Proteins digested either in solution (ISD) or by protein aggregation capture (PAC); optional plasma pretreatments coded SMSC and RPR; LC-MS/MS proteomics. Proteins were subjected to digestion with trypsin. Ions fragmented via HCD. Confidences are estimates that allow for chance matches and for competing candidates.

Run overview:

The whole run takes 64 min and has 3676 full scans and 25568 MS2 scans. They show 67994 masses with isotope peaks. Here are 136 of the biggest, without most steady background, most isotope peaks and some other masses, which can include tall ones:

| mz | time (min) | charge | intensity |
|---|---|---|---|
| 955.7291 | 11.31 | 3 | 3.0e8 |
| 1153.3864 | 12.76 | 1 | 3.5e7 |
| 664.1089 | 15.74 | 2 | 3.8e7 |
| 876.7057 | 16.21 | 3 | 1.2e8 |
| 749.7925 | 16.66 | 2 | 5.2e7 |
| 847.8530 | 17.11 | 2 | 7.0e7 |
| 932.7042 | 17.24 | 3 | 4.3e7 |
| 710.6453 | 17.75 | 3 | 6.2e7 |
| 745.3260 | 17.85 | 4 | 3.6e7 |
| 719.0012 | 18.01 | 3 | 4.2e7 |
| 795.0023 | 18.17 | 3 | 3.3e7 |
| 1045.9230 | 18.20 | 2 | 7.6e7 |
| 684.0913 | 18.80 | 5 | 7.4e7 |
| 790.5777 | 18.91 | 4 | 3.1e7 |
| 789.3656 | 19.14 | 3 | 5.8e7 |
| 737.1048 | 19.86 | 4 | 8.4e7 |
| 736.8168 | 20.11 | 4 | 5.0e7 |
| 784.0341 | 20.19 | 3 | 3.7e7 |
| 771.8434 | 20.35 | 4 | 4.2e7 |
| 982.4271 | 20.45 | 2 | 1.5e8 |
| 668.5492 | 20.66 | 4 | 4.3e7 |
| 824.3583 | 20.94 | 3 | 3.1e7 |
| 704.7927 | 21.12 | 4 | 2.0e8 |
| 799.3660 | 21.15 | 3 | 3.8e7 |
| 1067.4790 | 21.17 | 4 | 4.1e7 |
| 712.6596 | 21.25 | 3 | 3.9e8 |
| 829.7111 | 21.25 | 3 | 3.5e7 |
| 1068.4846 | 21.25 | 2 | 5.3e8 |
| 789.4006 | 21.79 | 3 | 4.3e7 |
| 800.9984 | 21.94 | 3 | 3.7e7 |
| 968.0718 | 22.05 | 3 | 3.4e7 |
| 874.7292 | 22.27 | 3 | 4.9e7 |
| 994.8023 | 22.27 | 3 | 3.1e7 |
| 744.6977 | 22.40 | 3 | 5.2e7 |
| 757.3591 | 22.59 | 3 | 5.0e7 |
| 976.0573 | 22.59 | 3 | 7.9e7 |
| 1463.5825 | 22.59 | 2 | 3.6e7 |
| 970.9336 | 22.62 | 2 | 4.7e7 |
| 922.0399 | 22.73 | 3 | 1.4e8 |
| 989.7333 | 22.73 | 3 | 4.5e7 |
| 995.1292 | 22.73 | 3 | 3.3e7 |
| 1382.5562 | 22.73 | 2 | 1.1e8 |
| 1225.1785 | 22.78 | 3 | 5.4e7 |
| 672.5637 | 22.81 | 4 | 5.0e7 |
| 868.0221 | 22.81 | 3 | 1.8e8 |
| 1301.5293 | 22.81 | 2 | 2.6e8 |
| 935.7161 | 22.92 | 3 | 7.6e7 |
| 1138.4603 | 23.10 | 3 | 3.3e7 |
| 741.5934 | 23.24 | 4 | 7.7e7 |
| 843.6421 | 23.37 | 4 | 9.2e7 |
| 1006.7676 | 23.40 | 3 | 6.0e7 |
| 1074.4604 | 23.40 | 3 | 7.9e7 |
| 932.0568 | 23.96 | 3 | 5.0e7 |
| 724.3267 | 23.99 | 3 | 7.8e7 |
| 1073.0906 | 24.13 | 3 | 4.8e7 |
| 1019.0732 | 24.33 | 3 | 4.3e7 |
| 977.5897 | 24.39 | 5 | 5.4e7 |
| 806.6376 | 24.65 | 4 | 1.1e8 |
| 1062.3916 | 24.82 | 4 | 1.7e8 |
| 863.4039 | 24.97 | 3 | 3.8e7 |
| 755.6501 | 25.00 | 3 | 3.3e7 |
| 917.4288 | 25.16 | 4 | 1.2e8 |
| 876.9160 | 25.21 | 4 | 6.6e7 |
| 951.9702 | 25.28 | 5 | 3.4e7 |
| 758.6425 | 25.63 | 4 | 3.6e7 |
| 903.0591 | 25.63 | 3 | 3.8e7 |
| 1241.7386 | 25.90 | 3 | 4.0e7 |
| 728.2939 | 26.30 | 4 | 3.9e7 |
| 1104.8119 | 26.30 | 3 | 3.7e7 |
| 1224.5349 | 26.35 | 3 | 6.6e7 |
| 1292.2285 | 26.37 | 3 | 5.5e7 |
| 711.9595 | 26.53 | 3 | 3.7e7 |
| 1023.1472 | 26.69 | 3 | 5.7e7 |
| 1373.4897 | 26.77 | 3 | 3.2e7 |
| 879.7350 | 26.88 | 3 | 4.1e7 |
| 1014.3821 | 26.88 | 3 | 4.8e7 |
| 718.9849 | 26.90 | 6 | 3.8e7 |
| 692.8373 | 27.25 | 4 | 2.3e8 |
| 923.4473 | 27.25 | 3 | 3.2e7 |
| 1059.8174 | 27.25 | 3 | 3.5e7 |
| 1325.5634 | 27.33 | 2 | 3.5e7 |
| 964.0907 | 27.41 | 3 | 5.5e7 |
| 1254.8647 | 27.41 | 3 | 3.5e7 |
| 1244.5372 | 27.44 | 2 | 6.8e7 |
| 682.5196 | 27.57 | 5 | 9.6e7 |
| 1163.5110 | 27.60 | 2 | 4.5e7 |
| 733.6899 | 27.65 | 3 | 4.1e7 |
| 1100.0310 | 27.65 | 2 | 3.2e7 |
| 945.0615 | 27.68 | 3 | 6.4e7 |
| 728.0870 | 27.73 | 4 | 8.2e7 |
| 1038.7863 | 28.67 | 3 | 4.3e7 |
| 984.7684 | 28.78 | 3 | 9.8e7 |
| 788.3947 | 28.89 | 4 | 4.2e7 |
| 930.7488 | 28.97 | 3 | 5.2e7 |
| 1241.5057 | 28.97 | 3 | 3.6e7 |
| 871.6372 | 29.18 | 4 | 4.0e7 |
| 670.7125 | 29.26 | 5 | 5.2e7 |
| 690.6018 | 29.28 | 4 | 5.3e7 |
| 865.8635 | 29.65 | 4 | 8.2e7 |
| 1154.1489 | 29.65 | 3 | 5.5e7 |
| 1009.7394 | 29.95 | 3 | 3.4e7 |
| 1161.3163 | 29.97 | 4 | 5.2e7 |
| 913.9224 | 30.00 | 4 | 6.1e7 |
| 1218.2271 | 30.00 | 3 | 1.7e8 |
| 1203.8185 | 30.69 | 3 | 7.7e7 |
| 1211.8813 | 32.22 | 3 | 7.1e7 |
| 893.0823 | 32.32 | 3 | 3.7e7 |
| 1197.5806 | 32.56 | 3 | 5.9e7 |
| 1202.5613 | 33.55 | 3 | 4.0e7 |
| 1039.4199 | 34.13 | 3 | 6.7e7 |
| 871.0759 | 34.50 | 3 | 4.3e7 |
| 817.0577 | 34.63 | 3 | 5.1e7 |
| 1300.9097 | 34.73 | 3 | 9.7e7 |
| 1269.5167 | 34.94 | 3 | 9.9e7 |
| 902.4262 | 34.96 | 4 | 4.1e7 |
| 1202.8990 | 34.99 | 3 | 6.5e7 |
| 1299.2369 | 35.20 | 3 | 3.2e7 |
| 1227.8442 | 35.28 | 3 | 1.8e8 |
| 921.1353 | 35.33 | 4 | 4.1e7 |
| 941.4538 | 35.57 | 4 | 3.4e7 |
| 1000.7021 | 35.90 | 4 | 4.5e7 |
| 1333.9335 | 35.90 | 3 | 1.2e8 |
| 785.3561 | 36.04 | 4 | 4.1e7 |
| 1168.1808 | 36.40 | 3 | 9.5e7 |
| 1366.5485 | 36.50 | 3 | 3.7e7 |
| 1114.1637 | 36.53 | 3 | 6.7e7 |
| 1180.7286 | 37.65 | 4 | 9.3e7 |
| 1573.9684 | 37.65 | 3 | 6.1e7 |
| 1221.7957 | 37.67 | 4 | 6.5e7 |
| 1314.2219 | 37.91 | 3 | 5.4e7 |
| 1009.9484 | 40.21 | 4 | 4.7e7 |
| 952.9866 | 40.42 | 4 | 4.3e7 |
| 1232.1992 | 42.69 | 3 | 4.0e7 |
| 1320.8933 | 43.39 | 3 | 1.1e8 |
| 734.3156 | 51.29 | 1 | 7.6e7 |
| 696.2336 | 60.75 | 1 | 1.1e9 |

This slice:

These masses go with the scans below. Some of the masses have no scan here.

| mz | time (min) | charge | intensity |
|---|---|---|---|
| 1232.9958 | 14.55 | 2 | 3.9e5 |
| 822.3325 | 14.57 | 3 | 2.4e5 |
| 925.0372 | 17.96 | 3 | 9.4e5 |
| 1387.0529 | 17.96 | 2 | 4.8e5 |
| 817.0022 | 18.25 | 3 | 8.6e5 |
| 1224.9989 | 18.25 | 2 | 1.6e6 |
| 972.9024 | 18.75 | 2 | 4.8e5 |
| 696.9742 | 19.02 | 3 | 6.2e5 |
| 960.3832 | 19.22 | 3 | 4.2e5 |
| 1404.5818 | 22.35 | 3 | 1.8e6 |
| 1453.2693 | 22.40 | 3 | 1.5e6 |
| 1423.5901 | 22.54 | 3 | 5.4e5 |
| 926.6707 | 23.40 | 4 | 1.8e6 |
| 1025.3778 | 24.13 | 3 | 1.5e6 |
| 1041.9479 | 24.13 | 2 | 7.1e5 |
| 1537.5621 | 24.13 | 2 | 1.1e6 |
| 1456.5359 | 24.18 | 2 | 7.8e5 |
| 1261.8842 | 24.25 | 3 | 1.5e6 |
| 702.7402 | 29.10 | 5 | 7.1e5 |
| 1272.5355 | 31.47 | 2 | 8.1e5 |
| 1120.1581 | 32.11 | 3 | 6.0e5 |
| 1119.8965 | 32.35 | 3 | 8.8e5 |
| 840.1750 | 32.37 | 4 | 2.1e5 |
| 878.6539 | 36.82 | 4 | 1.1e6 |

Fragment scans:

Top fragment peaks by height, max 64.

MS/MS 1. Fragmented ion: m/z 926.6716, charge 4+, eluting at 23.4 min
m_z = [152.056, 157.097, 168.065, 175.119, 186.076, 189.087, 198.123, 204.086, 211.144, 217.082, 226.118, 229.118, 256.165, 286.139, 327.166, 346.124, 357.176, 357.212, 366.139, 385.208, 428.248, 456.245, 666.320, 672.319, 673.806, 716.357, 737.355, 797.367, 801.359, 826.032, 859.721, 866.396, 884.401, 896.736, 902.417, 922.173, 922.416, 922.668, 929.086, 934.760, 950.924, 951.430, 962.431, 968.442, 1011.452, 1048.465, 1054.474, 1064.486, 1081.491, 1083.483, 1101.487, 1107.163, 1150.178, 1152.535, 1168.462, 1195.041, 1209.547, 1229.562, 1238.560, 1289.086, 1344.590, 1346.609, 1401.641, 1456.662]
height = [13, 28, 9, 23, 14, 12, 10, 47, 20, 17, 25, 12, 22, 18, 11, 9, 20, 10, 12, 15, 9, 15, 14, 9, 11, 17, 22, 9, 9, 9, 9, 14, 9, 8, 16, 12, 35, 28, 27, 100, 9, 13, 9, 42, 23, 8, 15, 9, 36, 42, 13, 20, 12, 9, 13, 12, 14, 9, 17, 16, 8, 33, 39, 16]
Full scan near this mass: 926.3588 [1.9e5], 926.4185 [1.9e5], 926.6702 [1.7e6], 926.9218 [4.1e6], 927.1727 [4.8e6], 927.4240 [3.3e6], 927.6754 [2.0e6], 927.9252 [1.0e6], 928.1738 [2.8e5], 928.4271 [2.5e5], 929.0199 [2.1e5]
Hits: {"VGVEASEETPQTSSSSARPGTPSDHQSQEASQFER": 0.99}
Peak labels: {"934.760": "y26^3+", "1083.483": "y30^3+", "968.442": "y27^3+", "1401.641": "y26^2+", "1081.491": "y9", "922.416": "parent-17^4+", "1346.609": "y11", "922.668": "parent-17^4+ 13C", "157.097": "b2", "226.118": "y3^2+", "1011.452": "y28^3+", "175.119": "y1", "737.355": "y6", "256.165": "b3", "1107.163": "y31^3+", "357.176": "internal GVEA", "286.139": "internal GVE", "217.082": "internal SE", "1238.560": "y23^2+", "1289.086": "y24^2+", "902.417": "b9", "385.208": "b4", "456.245": "b5", "1054.474": "y29^3+", "866.396": "y7", "1209.547": "y10", "666.320": "y5", "951.430": "y17^2+ 13C", "189.087": "internal TS", "1150.178": "y32^3+", "922.173": "parent-18^4+", "1195.041": "y22^2+", "229.118": "internal VE", "673.806": "y11^2+", "327.166": "internal TPQ", "357.212": "a4", "672.319": "b7", "346.124": "internal SEE", "801.359": "b8", "950.924": "y17^2+", "884.401": "b9-18", "859.721": "y24^3+", "428.248": "a5", "826.032": "y23^3+", "1064.486": "y19^2+", "1229.562": "y23-18^2+", "1344.590": "y25-17^2+"}

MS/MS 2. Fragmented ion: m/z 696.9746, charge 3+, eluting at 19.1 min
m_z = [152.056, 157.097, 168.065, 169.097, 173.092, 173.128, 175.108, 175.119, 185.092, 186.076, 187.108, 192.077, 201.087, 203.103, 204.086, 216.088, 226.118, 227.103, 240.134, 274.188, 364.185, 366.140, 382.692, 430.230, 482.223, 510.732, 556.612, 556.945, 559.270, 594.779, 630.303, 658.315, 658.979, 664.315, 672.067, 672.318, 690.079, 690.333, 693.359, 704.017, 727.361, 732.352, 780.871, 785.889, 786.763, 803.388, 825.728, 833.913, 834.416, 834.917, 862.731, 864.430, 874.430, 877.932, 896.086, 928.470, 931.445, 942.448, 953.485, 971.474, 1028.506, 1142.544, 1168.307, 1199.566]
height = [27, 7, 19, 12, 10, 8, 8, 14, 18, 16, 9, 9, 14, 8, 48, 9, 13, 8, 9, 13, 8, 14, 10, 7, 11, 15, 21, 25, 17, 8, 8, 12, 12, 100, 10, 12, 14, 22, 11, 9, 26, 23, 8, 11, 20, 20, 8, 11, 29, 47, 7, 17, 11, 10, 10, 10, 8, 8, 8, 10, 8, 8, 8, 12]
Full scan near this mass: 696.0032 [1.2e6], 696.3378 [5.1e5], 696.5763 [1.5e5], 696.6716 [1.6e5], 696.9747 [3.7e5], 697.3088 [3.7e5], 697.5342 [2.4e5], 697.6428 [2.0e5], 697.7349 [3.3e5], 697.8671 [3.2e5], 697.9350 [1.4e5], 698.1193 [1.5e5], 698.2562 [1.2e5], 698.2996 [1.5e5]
Hits: {"TGSRPSS(+79.97)HGGGGPAAAEEEVR": 0.30, "TGSRPS(+79.97)SHGGGGPAAAEEEVR": 0.25, "TGS(+79.97)RPSSHGGGGPAAAEEEVR": 0.20, "T(+79.97)GSRPSSHGGGGPAAAEEEVR": 0.15}
The fragments leave the site open.
Peak labels (top candidate): {"664.315": "parent-98^3+", "732.352": "y6", "803.388": "y7", "510.732": "b12-98^2+", "175.119": "y1", "274.188": "y2", "226.118": "internal GPA", "1199.566": "y13", "482.223": "b11-98^2+", "874.430": "y8", "971.474": "y9", "240.134": "internal PAA", "594.779": "b14-98^2+", "630.303": "b15-98^2+", "1028.506": "y10", "1142.544": "y12"}

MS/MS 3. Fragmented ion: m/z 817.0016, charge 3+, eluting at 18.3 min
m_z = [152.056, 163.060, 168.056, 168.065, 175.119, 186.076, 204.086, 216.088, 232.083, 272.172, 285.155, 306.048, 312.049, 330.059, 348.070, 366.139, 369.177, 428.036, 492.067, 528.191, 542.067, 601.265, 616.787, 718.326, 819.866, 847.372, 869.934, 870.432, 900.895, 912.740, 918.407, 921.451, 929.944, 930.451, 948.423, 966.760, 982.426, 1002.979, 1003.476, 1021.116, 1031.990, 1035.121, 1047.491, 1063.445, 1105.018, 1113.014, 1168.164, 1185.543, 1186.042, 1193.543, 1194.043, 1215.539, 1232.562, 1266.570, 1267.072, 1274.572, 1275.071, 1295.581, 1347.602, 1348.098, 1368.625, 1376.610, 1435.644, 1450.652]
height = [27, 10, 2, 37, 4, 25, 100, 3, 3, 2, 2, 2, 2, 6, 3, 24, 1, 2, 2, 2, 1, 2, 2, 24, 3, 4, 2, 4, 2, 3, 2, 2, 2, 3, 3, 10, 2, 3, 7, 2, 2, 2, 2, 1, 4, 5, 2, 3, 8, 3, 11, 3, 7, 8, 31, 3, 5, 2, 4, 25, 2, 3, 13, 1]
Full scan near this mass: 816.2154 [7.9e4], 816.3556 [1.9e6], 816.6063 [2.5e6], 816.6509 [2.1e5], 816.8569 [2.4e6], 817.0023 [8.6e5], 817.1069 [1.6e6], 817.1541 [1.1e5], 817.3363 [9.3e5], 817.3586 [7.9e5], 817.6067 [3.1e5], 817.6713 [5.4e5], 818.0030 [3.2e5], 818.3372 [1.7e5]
Hits: {"AN(+1216.42)VTSENNMPR": 0.90}
Peak labels: {"204.086": "HexNAc oxonium", "168.065": "HexNAc-2H2O oxonium", "186.076": "HexNAc-H2O oxonium", "366.139": "HexHexNAc oxonium", "718.326": "Y1^2+", "1435.644": "Y1", "1232.562": "Y0", "847.372": "y7", "175.119": "y1", "819.866": "Y2^2+", "948.423": "y8", "1047.491": "y9", "528.191": "Hex2HexNAc oxonium", "900.895": "Y3^2+", "272.172": "y2", "285.155": "b3", "616.787": "Y0^2+", "369.177": "b4-17"}

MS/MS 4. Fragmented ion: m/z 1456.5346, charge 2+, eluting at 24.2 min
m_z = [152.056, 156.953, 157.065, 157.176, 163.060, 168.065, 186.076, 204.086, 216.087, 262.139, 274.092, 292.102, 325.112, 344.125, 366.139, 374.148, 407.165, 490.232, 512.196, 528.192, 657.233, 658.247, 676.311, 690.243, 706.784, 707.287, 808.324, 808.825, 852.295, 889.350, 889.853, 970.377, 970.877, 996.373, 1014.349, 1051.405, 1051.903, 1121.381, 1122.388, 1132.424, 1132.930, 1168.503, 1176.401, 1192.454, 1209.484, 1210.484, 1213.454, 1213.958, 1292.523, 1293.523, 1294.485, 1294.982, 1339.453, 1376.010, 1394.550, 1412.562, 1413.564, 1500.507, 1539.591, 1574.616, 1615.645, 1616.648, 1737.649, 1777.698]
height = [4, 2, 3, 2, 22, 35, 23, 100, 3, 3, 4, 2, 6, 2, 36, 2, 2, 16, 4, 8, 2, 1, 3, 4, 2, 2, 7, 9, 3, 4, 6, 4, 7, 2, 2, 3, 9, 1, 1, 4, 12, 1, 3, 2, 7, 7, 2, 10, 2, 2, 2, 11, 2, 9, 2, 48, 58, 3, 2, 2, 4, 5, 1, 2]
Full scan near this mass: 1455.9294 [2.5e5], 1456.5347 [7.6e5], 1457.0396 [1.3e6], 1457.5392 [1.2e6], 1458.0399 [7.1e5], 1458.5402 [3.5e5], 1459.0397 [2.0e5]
Hits: {"VNC(+57.02)C(+57.02)WPMDK plus an N-glycan near 1703 Da; its composition is open": 0.90}
Peak labels: {"204.086": "HexNAc oxonium", "1413.564": "Y1 13C", "1412.562": "Y1", "366.139": "HexHexNAc oxonium", "168.065": "HexNAc-2H2O oxonium", "186.076": "HexNAc-H2O oxonium", "490.232": "y4", "808.825": "Y2^2+ 13C", "528.192": "Hex2HexNAc oxonium", "1210.484": "Y0 13C", "970.877": "Y4^2+ 13C", "808.324": "Y2^2+", "1209.484": "Y0", "889.853": "Y3^2+ 13C", "1616.648": "Y2 13C", "970.377": "Y4^2+", "889.350": "Y3^2+", "1615.645": "Y2", "262.139": "y2", "1051.405": "Y5^2+", "676.311": "y5", "374.148": "b3", "344.125": "internal PMD", "996.373": "y7", "707.287": "Y1^2+ 13C", "706.784": "Y1^2+", "1777.698": "Y3"}

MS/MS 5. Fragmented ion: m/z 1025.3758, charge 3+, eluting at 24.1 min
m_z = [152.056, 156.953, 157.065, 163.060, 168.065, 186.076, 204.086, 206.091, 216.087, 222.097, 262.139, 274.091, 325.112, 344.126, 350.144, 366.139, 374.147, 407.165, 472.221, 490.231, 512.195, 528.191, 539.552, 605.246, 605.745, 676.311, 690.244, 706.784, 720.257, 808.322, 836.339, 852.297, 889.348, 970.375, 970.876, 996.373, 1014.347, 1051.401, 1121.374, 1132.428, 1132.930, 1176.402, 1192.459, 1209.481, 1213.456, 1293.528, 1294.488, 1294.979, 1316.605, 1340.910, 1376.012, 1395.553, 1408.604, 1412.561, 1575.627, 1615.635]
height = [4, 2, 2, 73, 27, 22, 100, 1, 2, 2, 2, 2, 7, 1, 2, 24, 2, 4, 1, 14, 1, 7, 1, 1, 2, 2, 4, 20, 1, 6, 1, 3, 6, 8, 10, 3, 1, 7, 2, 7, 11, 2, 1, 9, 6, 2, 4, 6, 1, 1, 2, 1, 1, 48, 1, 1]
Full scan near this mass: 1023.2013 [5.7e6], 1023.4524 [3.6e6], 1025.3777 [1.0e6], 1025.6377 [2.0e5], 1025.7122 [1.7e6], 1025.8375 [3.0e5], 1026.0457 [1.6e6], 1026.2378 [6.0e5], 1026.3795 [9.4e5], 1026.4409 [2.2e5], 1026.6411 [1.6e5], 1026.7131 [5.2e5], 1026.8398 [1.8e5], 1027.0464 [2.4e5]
Hits: {"VNC(+57.02)C(+57.02)WPMDK carrying about 1865 Da of N-glycan of unsettled composition": 0.90}
Peak labels: {"204.086": "HexNAc oxonium", "1412.561": "Y1", "168.065": "HexNAc-2H2O oxonium", "366.139": "HexHexNAc oxonium", "186.076": "HexNAc-H2O oxonium", "706.784": "Y1^2+", "490.231": "y4", "970.876": "Y4^2+ 13C", "1209.481": "Y0", "970.375": "Y4^2+", "1051.401": "Y5^2+", "528.191": "Hex2HexNAc oxonium", "889.348": "Y3^2+", "808.322": "Y2^2+", "996.373": "y7", "676.311": "y5", "262.139": "y2", "374.147": "b3", "344.126": "internal PMD", "1615.635": "Y2", "836.339": "y6", "720.257": "b5", "605.246": "Y0^2+", "472.221": "y4-18"}

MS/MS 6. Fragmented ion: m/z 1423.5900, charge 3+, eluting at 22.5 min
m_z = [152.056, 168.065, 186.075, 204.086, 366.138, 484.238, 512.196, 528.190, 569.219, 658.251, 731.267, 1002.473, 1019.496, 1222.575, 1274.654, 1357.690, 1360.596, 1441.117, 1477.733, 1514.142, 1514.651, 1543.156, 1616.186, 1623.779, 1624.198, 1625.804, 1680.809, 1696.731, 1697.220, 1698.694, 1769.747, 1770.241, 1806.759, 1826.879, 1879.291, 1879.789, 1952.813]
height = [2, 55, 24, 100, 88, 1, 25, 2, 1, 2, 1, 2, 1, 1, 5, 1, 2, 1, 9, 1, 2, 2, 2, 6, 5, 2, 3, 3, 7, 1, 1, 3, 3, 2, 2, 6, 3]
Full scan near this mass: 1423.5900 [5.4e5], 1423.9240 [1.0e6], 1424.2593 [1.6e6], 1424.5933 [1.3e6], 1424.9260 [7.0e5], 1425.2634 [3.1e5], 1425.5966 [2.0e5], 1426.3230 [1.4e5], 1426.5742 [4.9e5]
Hits: unknown

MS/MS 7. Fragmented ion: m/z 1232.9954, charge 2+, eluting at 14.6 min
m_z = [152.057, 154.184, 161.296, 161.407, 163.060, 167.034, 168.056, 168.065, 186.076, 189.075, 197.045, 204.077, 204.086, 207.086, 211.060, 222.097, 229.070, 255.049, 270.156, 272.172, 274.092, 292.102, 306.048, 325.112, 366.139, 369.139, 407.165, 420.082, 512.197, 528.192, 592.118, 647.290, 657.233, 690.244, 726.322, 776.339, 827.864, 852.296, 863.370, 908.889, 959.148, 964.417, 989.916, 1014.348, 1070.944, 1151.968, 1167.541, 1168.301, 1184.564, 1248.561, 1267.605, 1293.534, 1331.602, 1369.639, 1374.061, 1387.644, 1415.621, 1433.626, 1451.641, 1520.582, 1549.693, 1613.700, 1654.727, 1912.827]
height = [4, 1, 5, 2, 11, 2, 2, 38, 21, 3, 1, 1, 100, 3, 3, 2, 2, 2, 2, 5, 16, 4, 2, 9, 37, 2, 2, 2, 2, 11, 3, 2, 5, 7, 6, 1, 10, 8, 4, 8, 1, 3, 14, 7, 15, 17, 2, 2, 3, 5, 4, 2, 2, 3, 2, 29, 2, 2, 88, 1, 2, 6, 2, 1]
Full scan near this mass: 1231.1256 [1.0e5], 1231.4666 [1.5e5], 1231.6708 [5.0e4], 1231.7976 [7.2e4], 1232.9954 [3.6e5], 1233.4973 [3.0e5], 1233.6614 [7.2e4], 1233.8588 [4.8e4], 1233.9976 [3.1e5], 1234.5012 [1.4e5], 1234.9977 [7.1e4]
Hits: {"ANVTSENNM(+15.99)PR carrying about 1216 Da of N-glycan of unsettled composition": 0.90}
Peak labels: {"204.086": "HexNAc oxonium", "1451.641": "Y1", "168.065": "HexNAc-2H2O oxonium", "366.139": "HexHexNAc oxonium", "186.076": "HexNAc-H2O oxonium", "1070.944": "Y5^2+", "989.916": "Y4^2+", "528.192": "Hex2HexNAc oxonium", "827.864": "Y2^2+", "908.889": "Y3^2+", "726.322": "Y1^2+", "1248.561": "Y0", "272.172": "y2", "863.370": "y7", "964.417": "y8", "1654.727": "Y2", "647.290": "y5", "776.339": "y6"}

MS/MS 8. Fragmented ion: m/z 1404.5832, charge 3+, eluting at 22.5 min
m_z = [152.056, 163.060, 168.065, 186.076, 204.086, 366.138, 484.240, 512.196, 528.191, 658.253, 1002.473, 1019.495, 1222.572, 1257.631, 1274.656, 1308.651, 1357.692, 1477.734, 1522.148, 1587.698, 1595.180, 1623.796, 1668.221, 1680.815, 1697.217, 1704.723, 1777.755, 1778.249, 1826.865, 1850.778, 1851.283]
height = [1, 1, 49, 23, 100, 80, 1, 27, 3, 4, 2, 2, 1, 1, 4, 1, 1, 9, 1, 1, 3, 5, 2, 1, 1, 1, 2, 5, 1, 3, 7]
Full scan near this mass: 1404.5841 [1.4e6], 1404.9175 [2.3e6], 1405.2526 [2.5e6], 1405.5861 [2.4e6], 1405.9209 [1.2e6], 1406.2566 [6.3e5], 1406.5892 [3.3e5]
Hits: unassigned

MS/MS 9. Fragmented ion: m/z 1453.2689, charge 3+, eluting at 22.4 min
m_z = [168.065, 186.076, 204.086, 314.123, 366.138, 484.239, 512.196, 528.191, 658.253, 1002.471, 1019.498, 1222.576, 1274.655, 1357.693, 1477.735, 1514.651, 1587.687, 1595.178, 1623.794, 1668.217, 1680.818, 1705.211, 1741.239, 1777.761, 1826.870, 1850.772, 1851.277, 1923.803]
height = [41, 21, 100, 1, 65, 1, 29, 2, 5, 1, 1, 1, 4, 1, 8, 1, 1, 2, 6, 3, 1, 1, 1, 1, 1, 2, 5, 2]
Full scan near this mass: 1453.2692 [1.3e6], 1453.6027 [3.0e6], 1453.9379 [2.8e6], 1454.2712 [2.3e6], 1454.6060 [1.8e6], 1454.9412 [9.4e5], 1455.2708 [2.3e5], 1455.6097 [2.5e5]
Hits: no confident match

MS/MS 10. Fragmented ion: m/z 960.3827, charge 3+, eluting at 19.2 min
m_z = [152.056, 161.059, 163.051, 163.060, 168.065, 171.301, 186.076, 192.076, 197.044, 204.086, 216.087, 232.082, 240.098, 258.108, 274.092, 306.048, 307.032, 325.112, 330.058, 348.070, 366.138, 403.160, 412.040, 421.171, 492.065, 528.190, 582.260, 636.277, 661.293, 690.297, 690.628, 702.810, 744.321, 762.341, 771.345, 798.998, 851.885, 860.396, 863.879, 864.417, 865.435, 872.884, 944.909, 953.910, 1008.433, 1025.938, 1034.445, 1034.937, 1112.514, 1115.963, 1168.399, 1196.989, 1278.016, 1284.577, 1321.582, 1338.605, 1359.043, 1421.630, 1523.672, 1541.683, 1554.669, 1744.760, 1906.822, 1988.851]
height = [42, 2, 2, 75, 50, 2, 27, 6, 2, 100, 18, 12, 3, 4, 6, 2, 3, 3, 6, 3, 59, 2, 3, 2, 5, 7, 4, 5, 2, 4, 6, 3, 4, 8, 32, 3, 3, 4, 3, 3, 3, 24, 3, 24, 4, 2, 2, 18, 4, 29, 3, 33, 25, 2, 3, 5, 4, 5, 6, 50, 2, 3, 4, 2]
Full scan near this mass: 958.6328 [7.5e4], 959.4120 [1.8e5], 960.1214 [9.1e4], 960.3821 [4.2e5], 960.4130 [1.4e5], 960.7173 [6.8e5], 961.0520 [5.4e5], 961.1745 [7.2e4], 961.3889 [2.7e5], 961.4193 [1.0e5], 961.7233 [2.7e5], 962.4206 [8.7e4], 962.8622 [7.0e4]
Hits: {"EQYIHENYSR, glycosylated (about 1541 Da of glycan, composition uncertain)": 0.90}
Peak labels: {"204.086": "HexNAc oxonium", "366.138": "HexHexNAc oxonium", "168.065": "HexNAc-2H2O oxonium", "1541.683": "Y1", "771.345": "Y1^2+", "1115.963": "Y5^2+", "186.076": "HexNAc-H2O oxonium", "953.910": "Y3^2+", "872.884": "Y2^2+", "1034.937": "Y4^2+", "528.190": "Hex2HexNAc oxonium", "690.628": "Y4^3+ 13C", "1338.605": "Y0", "636.277": "Y3^3+", "582.260": "Y2^3+", "744.321": "Y5^3+", "690.297": "Y4^3+", "258.108": "b2", "1906.822": "Y3", "1744.760": "Y2", "240.098": "b2-18", "403.160": "b3-18", "421.171": "b3"}

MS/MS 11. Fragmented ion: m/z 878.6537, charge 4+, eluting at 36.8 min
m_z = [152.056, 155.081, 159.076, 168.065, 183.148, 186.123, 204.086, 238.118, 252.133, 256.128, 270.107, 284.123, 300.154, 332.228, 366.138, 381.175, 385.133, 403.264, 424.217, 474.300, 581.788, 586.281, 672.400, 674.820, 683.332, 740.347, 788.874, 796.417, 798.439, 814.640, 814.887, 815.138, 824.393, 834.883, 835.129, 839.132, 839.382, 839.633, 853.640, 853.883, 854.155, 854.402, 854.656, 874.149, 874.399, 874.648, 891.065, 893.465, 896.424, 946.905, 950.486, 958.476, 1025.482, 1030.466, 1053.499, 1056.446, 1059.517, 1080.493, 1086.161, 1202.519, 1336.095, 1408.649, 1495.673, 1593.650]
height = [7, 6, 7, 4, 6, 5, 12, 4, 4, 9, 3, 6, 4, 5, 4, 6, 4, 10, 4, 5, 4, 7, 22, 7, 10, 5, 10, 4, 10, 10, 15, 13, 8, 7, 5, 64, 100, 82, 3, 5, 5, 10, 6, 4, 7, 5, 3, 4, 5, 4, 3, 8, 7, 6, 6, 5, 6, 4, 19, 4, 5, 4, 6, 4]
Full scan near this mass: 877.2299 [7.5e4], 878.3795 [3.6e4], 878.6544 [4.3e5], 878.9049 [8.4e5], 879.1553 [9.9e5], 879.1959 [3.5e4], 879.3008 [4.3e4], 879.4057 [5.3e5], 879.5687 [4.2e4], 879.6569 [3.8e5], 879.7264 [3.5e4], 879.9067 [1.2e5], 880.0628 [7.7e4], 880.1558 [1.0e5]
Hits: {"TGPPADSSKPIGPDDAIDALSSDFTC(+57.02)GS(+79.97)PTAAGKK": 0.90}
Peak labels: {"839.382": "y33^4+ 13C", "839.633": "y33^4+ 13C2", "839.132": "y33^4+", "672.400": "y7", "1086.161": "y32^3+", "798.439": "y9-98", "403.264": "y4", "854.402": "parent-98^4+ 13C", "256.128": "b3", "958.476": "y10-98", "586.281": "internal PADSSK", "159.076": "b2", "874.399": "parent-17^4+", "854.656": "parent-98^4+ 13C2", "1495.673": "y15-98", "284.123": "internal PAD", "381.175": "internal PPAD", "1059.517": "y11-98", "332.228": "y3", "896.424": "y9", "1336.095": "y26^2+", "474.300": "y5", "874.648": "parent-17^4+ 13C", "1056.446": "y10", "854.155": "parent-98^4+", "946.905": "y18^2+", "300.154": "internal DAI", "238.118": "b3-18", "874.149": "parent-18^4+", "1408.649": "y14-98", "1593.650": "y15", "424.217": "b5", "385.133": "internal GPDD", "1202.519": "y23^2+", "252.133": "internal GPP", "270.107": "internal GPD", "891.065": "y26^3+"}

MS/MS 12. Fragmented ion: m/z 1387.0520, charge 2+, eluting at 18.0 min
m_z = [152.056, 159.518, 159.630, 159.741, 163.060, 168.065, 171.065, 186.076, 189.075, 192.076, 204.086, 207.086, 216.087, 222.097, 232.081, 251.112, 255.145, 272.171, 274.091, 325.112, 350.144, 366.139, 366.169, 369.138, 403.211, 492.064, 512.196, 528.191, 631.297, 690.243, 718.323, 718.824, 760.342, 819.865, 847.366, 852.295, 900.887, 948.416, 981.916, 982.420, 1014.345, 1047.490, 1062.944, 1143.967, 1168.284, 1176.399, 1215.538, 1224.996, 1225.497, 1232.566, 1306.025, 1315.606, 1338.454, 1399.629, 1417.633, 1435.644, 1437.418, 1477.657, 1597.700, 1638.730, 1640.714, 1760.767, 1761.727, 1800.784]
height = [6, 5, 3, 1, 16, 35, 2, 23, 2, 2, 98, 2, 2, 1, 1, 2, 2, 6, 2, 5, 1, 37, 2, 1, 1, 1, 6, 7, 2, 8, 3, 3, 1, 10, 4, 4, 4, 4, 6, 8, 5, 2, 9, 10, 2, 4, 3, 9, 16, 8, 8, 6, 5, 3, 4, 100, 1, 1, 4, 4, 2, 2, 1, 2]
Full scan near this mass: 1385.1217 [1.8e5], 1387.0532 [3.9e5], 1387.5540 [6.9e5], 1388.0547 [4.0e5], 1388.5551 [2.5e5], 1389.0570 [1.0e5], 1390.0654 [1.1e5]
Hits: {"ANVTSENNMPR carrying about 1541 Da of N-glycan of unsettled composition": 0.90}
Peak labels: {"1435.644": "Y1", "204.086": "HexNAc oxonium", "366.139": "HexHexNAc oxonium", "168.065": "HexNAc-2H2O oxonium", "186.076": "HexNAc-H2O oxonium", "819.865": "Y2^2+", "1062.944": "Y5^2+", "1232.566": "Y0", "982.420": "Y4^2+ 13C", "528.191": "Hex2HexNAc oxonium", "272.171": "y2", "981.916": "Y4^2+", "900.887": "Y3^2+", "1638.730": "Y2", "847.366": "y7", "948.416": "y8", "718.824": "Y1^2+ 13C", "718.323": "Y1^2+", "631.297": "y5", "255.145": "y2-17", "1047.490": "y9", "1800.784": "Y3", "760.342": "y6", "403.211": "y3"}

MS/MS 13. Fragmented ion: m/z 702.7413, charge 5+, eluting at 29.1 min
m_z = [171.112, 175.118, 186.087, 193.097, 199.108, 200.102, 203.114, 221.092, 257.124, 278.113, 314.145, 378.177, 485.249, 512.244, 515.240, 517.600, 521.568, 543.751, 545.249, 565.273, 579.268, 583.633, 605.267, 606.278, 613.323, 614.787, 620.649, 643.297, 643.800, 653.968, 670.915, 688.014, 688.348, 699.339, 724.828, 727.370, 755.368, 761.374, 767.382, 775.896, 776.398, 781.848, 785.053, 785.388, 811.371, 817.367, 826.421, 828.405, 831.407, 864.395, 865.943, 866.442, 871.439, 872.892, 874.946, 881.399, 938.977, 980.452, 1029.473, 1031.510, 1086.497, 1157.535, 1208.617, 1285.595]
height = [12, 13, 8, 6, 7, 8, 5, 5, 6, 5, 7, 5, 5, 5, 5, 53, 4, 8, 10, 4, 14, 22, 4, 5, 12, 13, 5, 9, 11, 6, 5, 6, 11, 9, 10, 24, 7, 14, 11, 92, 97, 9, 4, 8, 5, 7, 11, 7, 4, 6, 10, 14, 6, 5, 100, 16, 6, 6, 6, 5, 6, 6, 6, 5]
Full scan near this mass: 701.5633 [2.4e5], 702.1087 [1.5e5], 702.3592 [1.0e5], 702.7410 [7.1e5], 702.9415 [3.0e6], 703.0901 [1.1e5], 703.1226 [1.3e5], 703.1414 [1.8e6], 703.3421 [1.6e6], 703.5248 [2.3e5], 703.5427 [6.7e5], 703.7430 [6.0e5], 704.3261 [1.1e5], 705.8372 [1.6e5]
Hits: {"LSSAHNGGSAFGAAGYGGAQPTPPMPTRPVSFHER": 0.90}
Peak labels: {"874.946": "y15^2+", "776.398": "y13^2+ 13C", "775.896": "y13^2+", "517.600": "y13^3+", "727.370": "y12^2+", "583.633": "y15^3+", "881.399": "b20^2+", "761.374": "y21^3+", "866.442": "y15-18^2+ 13C", "579.268": "b13^2+", "614.787": "b14^2+", "175.118": "y1", "171.112": "internal PT-28", "613.323": "y10^2+", "826.421": "y14^2+", "643.800": "b15^2+ 13C", "767.382": "y13-17^2+", "688.348": "y19^3+ 13C", "865.943": "y15-18^2+", "724.828": "b16^2+", "781.848": "b18^2+", "643.297": "b15^2+", "699.339": "parent-17^5+", "543.751": "b12^2+", "785.388": "y22^3+ 13C", "200.102": "internal AQ", "186.087": "internal GGA", "817.367": "b19^2+", "314.145": "internal GGAQ", "199.108": "internal PT", "1086.497": "b12", "193.097": "internal GY-28", "688.014": "y19^3+", "1157.535": "b13", "1208.617": "y10-17", "1029.473": "b11", "938.977": "y16^2+", "257.124": "internal GAQ", "871.439": "y7", "980.452": "b22^2+", "864.395": "b10-18", "1285.595": "b15", "606.278": "b14-17^2+", "221.092": "internal GY", "1031.510": "y19^2+", "515.240": "b11^2+", "872.892": "b20-17^2+", "278.113": "internal GYG", "485.249": "y12^3+", "811.371": "b9", "785.053": "y22^3+"}

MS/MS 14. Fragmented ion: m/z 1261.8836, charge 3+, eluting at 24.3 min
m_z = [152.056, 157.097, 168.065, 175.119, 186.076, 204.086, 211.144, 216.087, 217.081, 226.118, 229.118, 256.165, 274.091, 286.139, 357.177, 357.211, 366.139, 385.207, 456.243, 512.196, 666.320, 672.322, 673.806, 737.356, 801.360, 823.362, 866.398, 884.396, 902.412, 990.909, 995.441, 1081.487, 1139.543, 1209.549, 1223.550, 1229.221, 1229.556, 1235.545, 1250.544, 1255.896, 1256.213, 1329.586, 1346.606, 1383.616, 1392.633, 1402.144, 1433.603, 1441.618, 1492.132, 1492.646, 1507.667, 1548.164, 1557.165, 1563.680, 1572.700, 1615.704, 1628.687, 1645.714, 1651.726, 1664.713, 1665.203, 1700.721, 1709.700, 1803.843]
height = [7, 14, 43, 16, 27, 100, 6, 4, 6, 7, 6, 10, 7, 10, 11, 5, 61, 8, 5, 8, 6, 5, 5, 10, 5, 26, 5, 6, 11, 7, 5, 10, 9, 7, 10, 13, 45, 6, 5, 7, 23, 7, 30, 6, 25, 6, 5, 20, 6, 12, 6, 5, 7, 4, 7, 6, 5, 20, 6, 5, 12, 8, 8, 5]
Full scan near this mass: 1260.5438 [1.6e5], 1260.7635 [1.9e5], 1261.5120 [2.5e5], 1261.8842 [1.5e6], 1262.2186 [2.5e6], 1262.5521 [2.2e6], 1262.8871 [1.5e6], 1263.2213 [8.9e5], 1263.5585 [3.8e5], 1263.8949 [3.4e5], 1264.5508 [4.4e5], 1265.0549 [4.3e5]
Hits: no confident match

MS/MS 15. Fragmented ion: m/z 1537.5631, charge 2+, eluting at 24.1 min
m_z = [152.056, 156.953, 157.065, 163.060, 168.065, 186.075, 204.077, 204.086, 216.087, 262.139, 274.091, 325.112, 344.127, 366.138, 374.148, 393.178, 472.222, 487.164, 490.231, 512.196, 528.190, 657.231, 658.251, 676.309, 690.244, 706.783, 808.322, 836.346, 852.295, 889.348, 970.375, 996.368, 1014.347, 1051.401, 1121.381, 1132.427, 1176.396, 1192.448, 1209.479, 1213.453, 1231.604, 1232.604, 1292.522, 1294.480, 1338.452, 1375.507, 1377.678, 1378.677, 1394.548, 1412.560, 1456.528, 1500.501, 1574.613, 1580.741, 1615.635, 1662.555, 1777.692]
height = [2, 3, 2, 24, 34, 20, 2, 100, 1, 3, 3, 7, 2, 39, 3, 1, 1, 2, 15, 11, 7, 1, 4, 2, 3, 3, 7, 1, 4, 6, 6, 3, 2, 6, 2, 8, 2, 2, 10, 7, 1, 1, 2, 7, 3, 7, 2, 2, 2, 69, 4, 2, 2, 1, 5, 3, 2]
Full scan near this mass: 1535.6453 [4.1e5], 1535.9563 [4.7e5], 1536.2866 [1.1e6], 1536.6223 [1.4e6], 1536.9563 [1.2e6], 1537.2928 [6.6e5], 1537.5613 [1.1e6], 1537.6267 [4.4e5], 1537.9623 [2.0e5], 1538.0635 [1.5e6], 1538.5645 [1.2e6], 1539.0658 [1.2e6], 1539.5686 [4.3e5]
Hits: {"VNC(+57.02)C(+57.02)WPMDK, glycosylated (about 1865 Da of glycan, composition uncertain)": 0.90}
Peak labels: {"204.086": "HexNAc oxonium", "1412.560": "Y1", "366.138": "HexHexNAc oxonium", "168.065": "HexNAc-2H2O oxonium", "186.075": "HexNAc-H2O oxonium", "490.231": "y4", "1209.479": "Y0", "808.322": "Y2^2+", "528.190": "Hex2HexNAc oxonium", "970.375": "Y4^2+", "889.348": "Y3^2+", "1051.401": "Y5^2+", "1615.635": "Y2", "706.783": "Y1^2+", "996.368": "y7", "262.139": "y2", "374.148": "b3", "676.309": "y5", "1777.692": "Y3", "344.127": "internal PMD", "472.222": "y4-18", "836.346": "y6", "393.178": "y3"}

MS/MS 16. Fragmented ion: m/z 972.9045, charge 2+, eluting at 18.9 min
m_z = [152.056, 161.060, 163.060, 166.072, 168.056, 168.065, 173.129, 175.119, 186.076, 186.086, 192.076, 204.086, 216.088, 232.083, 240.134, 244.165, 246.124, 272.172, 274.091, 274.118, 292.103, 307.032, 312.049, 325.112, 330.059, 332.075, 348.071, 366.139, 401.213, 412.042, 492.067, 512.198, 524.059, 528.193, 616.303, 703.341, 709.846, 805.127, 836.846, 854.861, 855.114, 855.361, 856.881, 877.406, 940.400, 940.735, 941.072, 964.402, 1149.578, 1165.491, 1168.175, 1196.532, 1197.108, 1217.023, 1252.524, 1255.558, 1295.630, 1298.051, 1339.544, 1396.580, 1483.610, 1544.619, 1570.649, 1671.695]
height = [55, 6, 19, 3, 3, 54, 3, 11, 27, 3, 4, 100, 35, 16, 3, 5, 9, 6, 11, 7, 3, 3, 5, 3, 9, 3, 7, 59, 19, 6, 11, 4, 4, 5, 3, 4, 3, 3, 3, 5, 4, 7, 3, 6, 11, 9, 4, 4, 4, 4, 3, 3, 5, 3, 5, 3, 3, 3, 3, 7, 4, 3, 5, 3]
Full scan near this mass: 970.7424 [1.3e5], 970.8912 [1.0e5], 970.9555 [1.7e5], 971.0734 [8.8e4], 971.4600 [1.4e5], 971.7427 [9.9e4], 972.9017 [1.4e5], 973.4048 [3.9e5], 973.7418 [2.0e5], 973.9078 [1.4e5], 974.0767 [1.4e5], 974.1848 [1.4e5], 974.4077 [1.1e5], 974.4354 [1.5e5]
Hits: {"SWTSSGSSC(+57.02)QSSSSQPER": 0.90}
Peak labels: {"401.213": "y3", "175.119": "y1", "246.124": "a2", "274.118": "b2", "1396.580": "y13", "877.406": "y8", "1252.524": "y11", "1570.649": "y15", "964.402": "parent-17^2+", "1483.610": "y14", "1165.491": "y10", "703.341": "y6", "616.303": "y5", "1544.619": "b15", "1339.544": "y12", "1671.695": "y16"}

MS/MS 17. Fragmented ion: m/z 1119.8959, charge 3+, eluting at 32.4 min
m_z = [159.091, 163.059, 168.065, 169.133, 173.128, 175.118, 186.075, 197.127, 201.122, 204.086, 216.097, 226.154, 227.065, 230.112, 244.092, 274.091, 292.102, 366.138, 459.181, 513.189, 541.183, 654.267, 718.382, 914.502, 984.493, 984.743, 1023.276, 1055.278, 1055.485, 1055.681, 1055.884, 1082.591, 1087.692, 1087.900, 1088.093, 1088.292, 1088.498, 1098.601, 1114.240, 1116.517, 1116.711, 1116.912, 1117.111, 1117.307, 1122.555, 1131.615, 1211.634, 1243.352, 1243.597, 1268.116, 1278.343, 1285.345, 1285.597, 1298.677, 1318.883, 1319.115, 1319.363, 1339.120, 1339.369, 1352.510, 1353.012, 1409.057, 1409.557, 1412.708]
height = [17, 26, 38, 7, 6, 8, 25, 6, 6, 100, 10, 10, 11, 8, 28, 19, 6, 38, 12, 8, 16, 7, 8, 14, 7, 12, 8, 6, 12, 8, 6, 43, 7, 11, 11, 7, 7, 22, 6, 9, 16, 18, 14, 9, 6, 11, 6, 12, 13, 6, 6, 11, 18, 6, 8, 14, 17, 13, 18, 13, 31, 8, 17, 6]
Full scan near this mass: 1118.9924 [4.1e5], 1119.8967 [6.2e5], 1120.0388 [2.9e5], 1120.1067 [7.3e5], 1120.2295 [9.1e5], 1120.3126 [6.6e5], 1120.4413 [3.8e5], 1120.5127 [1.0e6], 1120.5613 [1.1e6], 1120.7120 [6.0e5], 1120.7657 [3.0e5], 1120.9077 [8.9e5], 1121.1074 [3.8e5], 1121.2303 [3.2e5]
Hits: {"QMPKPAEAPTAPSPAQTLENSEPAPVSQLQSR": 0.90}
Peak labels: {"1082.591": "y10", "914.502": "y8", "175.118": "y1", "718.382": "y6", "1412.708": "y13", "1122.555": "b11", "1211.634": "y11", "1298.677": "y12"}

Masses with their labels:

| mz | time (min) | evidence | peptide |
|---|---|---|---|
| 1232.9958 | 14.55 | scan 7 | ANVTSENNM(+15.99)PR plus an N-glycan near 1216 Da; its composition is open |
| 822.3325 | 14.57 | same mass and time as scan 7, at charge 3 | ANVTSENNM(+15.99)PR carrying about 1216 Da of N-glycan of unsettled composition |
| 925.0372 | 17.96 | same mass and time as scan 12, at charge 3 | ANVTSENNMPR plus an N-glycan near 1541 Da; its composition is open |
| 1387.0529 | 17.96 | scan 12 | ANVTSENNMPR carrying about 1541 Da of N-glycan of unsettled composition |
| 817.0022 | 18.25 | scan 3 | AN(+1216.42)VTSENNMPR |
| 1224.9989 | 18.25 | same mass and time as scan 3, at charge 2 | AN(+1216.42)VTSENNMPR |
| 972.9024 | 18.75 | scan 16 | SWTSSGSSC(+57.02)QSSSSQPER |
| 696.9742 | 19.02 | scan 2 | TGSRPSS(+79.97)HGGGGPAAAEEEVR (site uncertain) |
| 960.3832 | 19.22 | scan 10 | EQYIHENYSR carrying about 1541 Da of N-glycan of unsettled composition |
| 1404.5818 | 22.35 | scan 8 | unknown |
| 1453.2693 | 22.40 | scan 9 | unknown |
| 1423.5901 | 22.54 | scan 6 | unknown |
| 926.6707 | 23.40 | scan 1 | VGVEASEETPQTSSSSARPGTPSDHQSQEASQFER |
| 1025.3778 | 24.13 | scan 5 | VNC(+57.02)C(+57.02)WPMDK with an N-glycan of about 1865 Da, composition not settled |
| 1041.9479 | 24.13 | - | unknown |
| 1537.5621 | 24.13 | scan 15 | VNC(+57.02)C(+57.02)WPMDK plus an N-glycan near 1865 Da; its composition is open |
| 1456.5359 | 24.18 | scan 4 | VNC(+57.02)C(+57.02)WPMDK, glycosylated (about 1703 Da of glycan, composition uncertain) |
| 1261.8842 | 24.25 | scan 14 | unknown |
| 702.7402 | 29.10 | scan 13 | LSSAHNGGSAFGAAGYGGAQPTPPMPTRPVSFHER |
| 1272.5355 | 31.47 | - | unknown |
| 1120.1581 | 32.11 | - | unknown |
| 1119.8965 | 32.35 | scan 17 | QMPKPAEAPTAPSPAQTLENSEPAPVSQLQSR |
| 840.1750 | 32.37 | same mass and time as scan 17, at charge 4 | QMPKPAEAPTAPSPAQTLENSEPAPVSQLQSR |
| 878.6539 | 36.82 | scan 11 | TGPPADSSKPIGPDDAIDALSSDFTC(+57.02)GS(+79.97)PTAAGKK |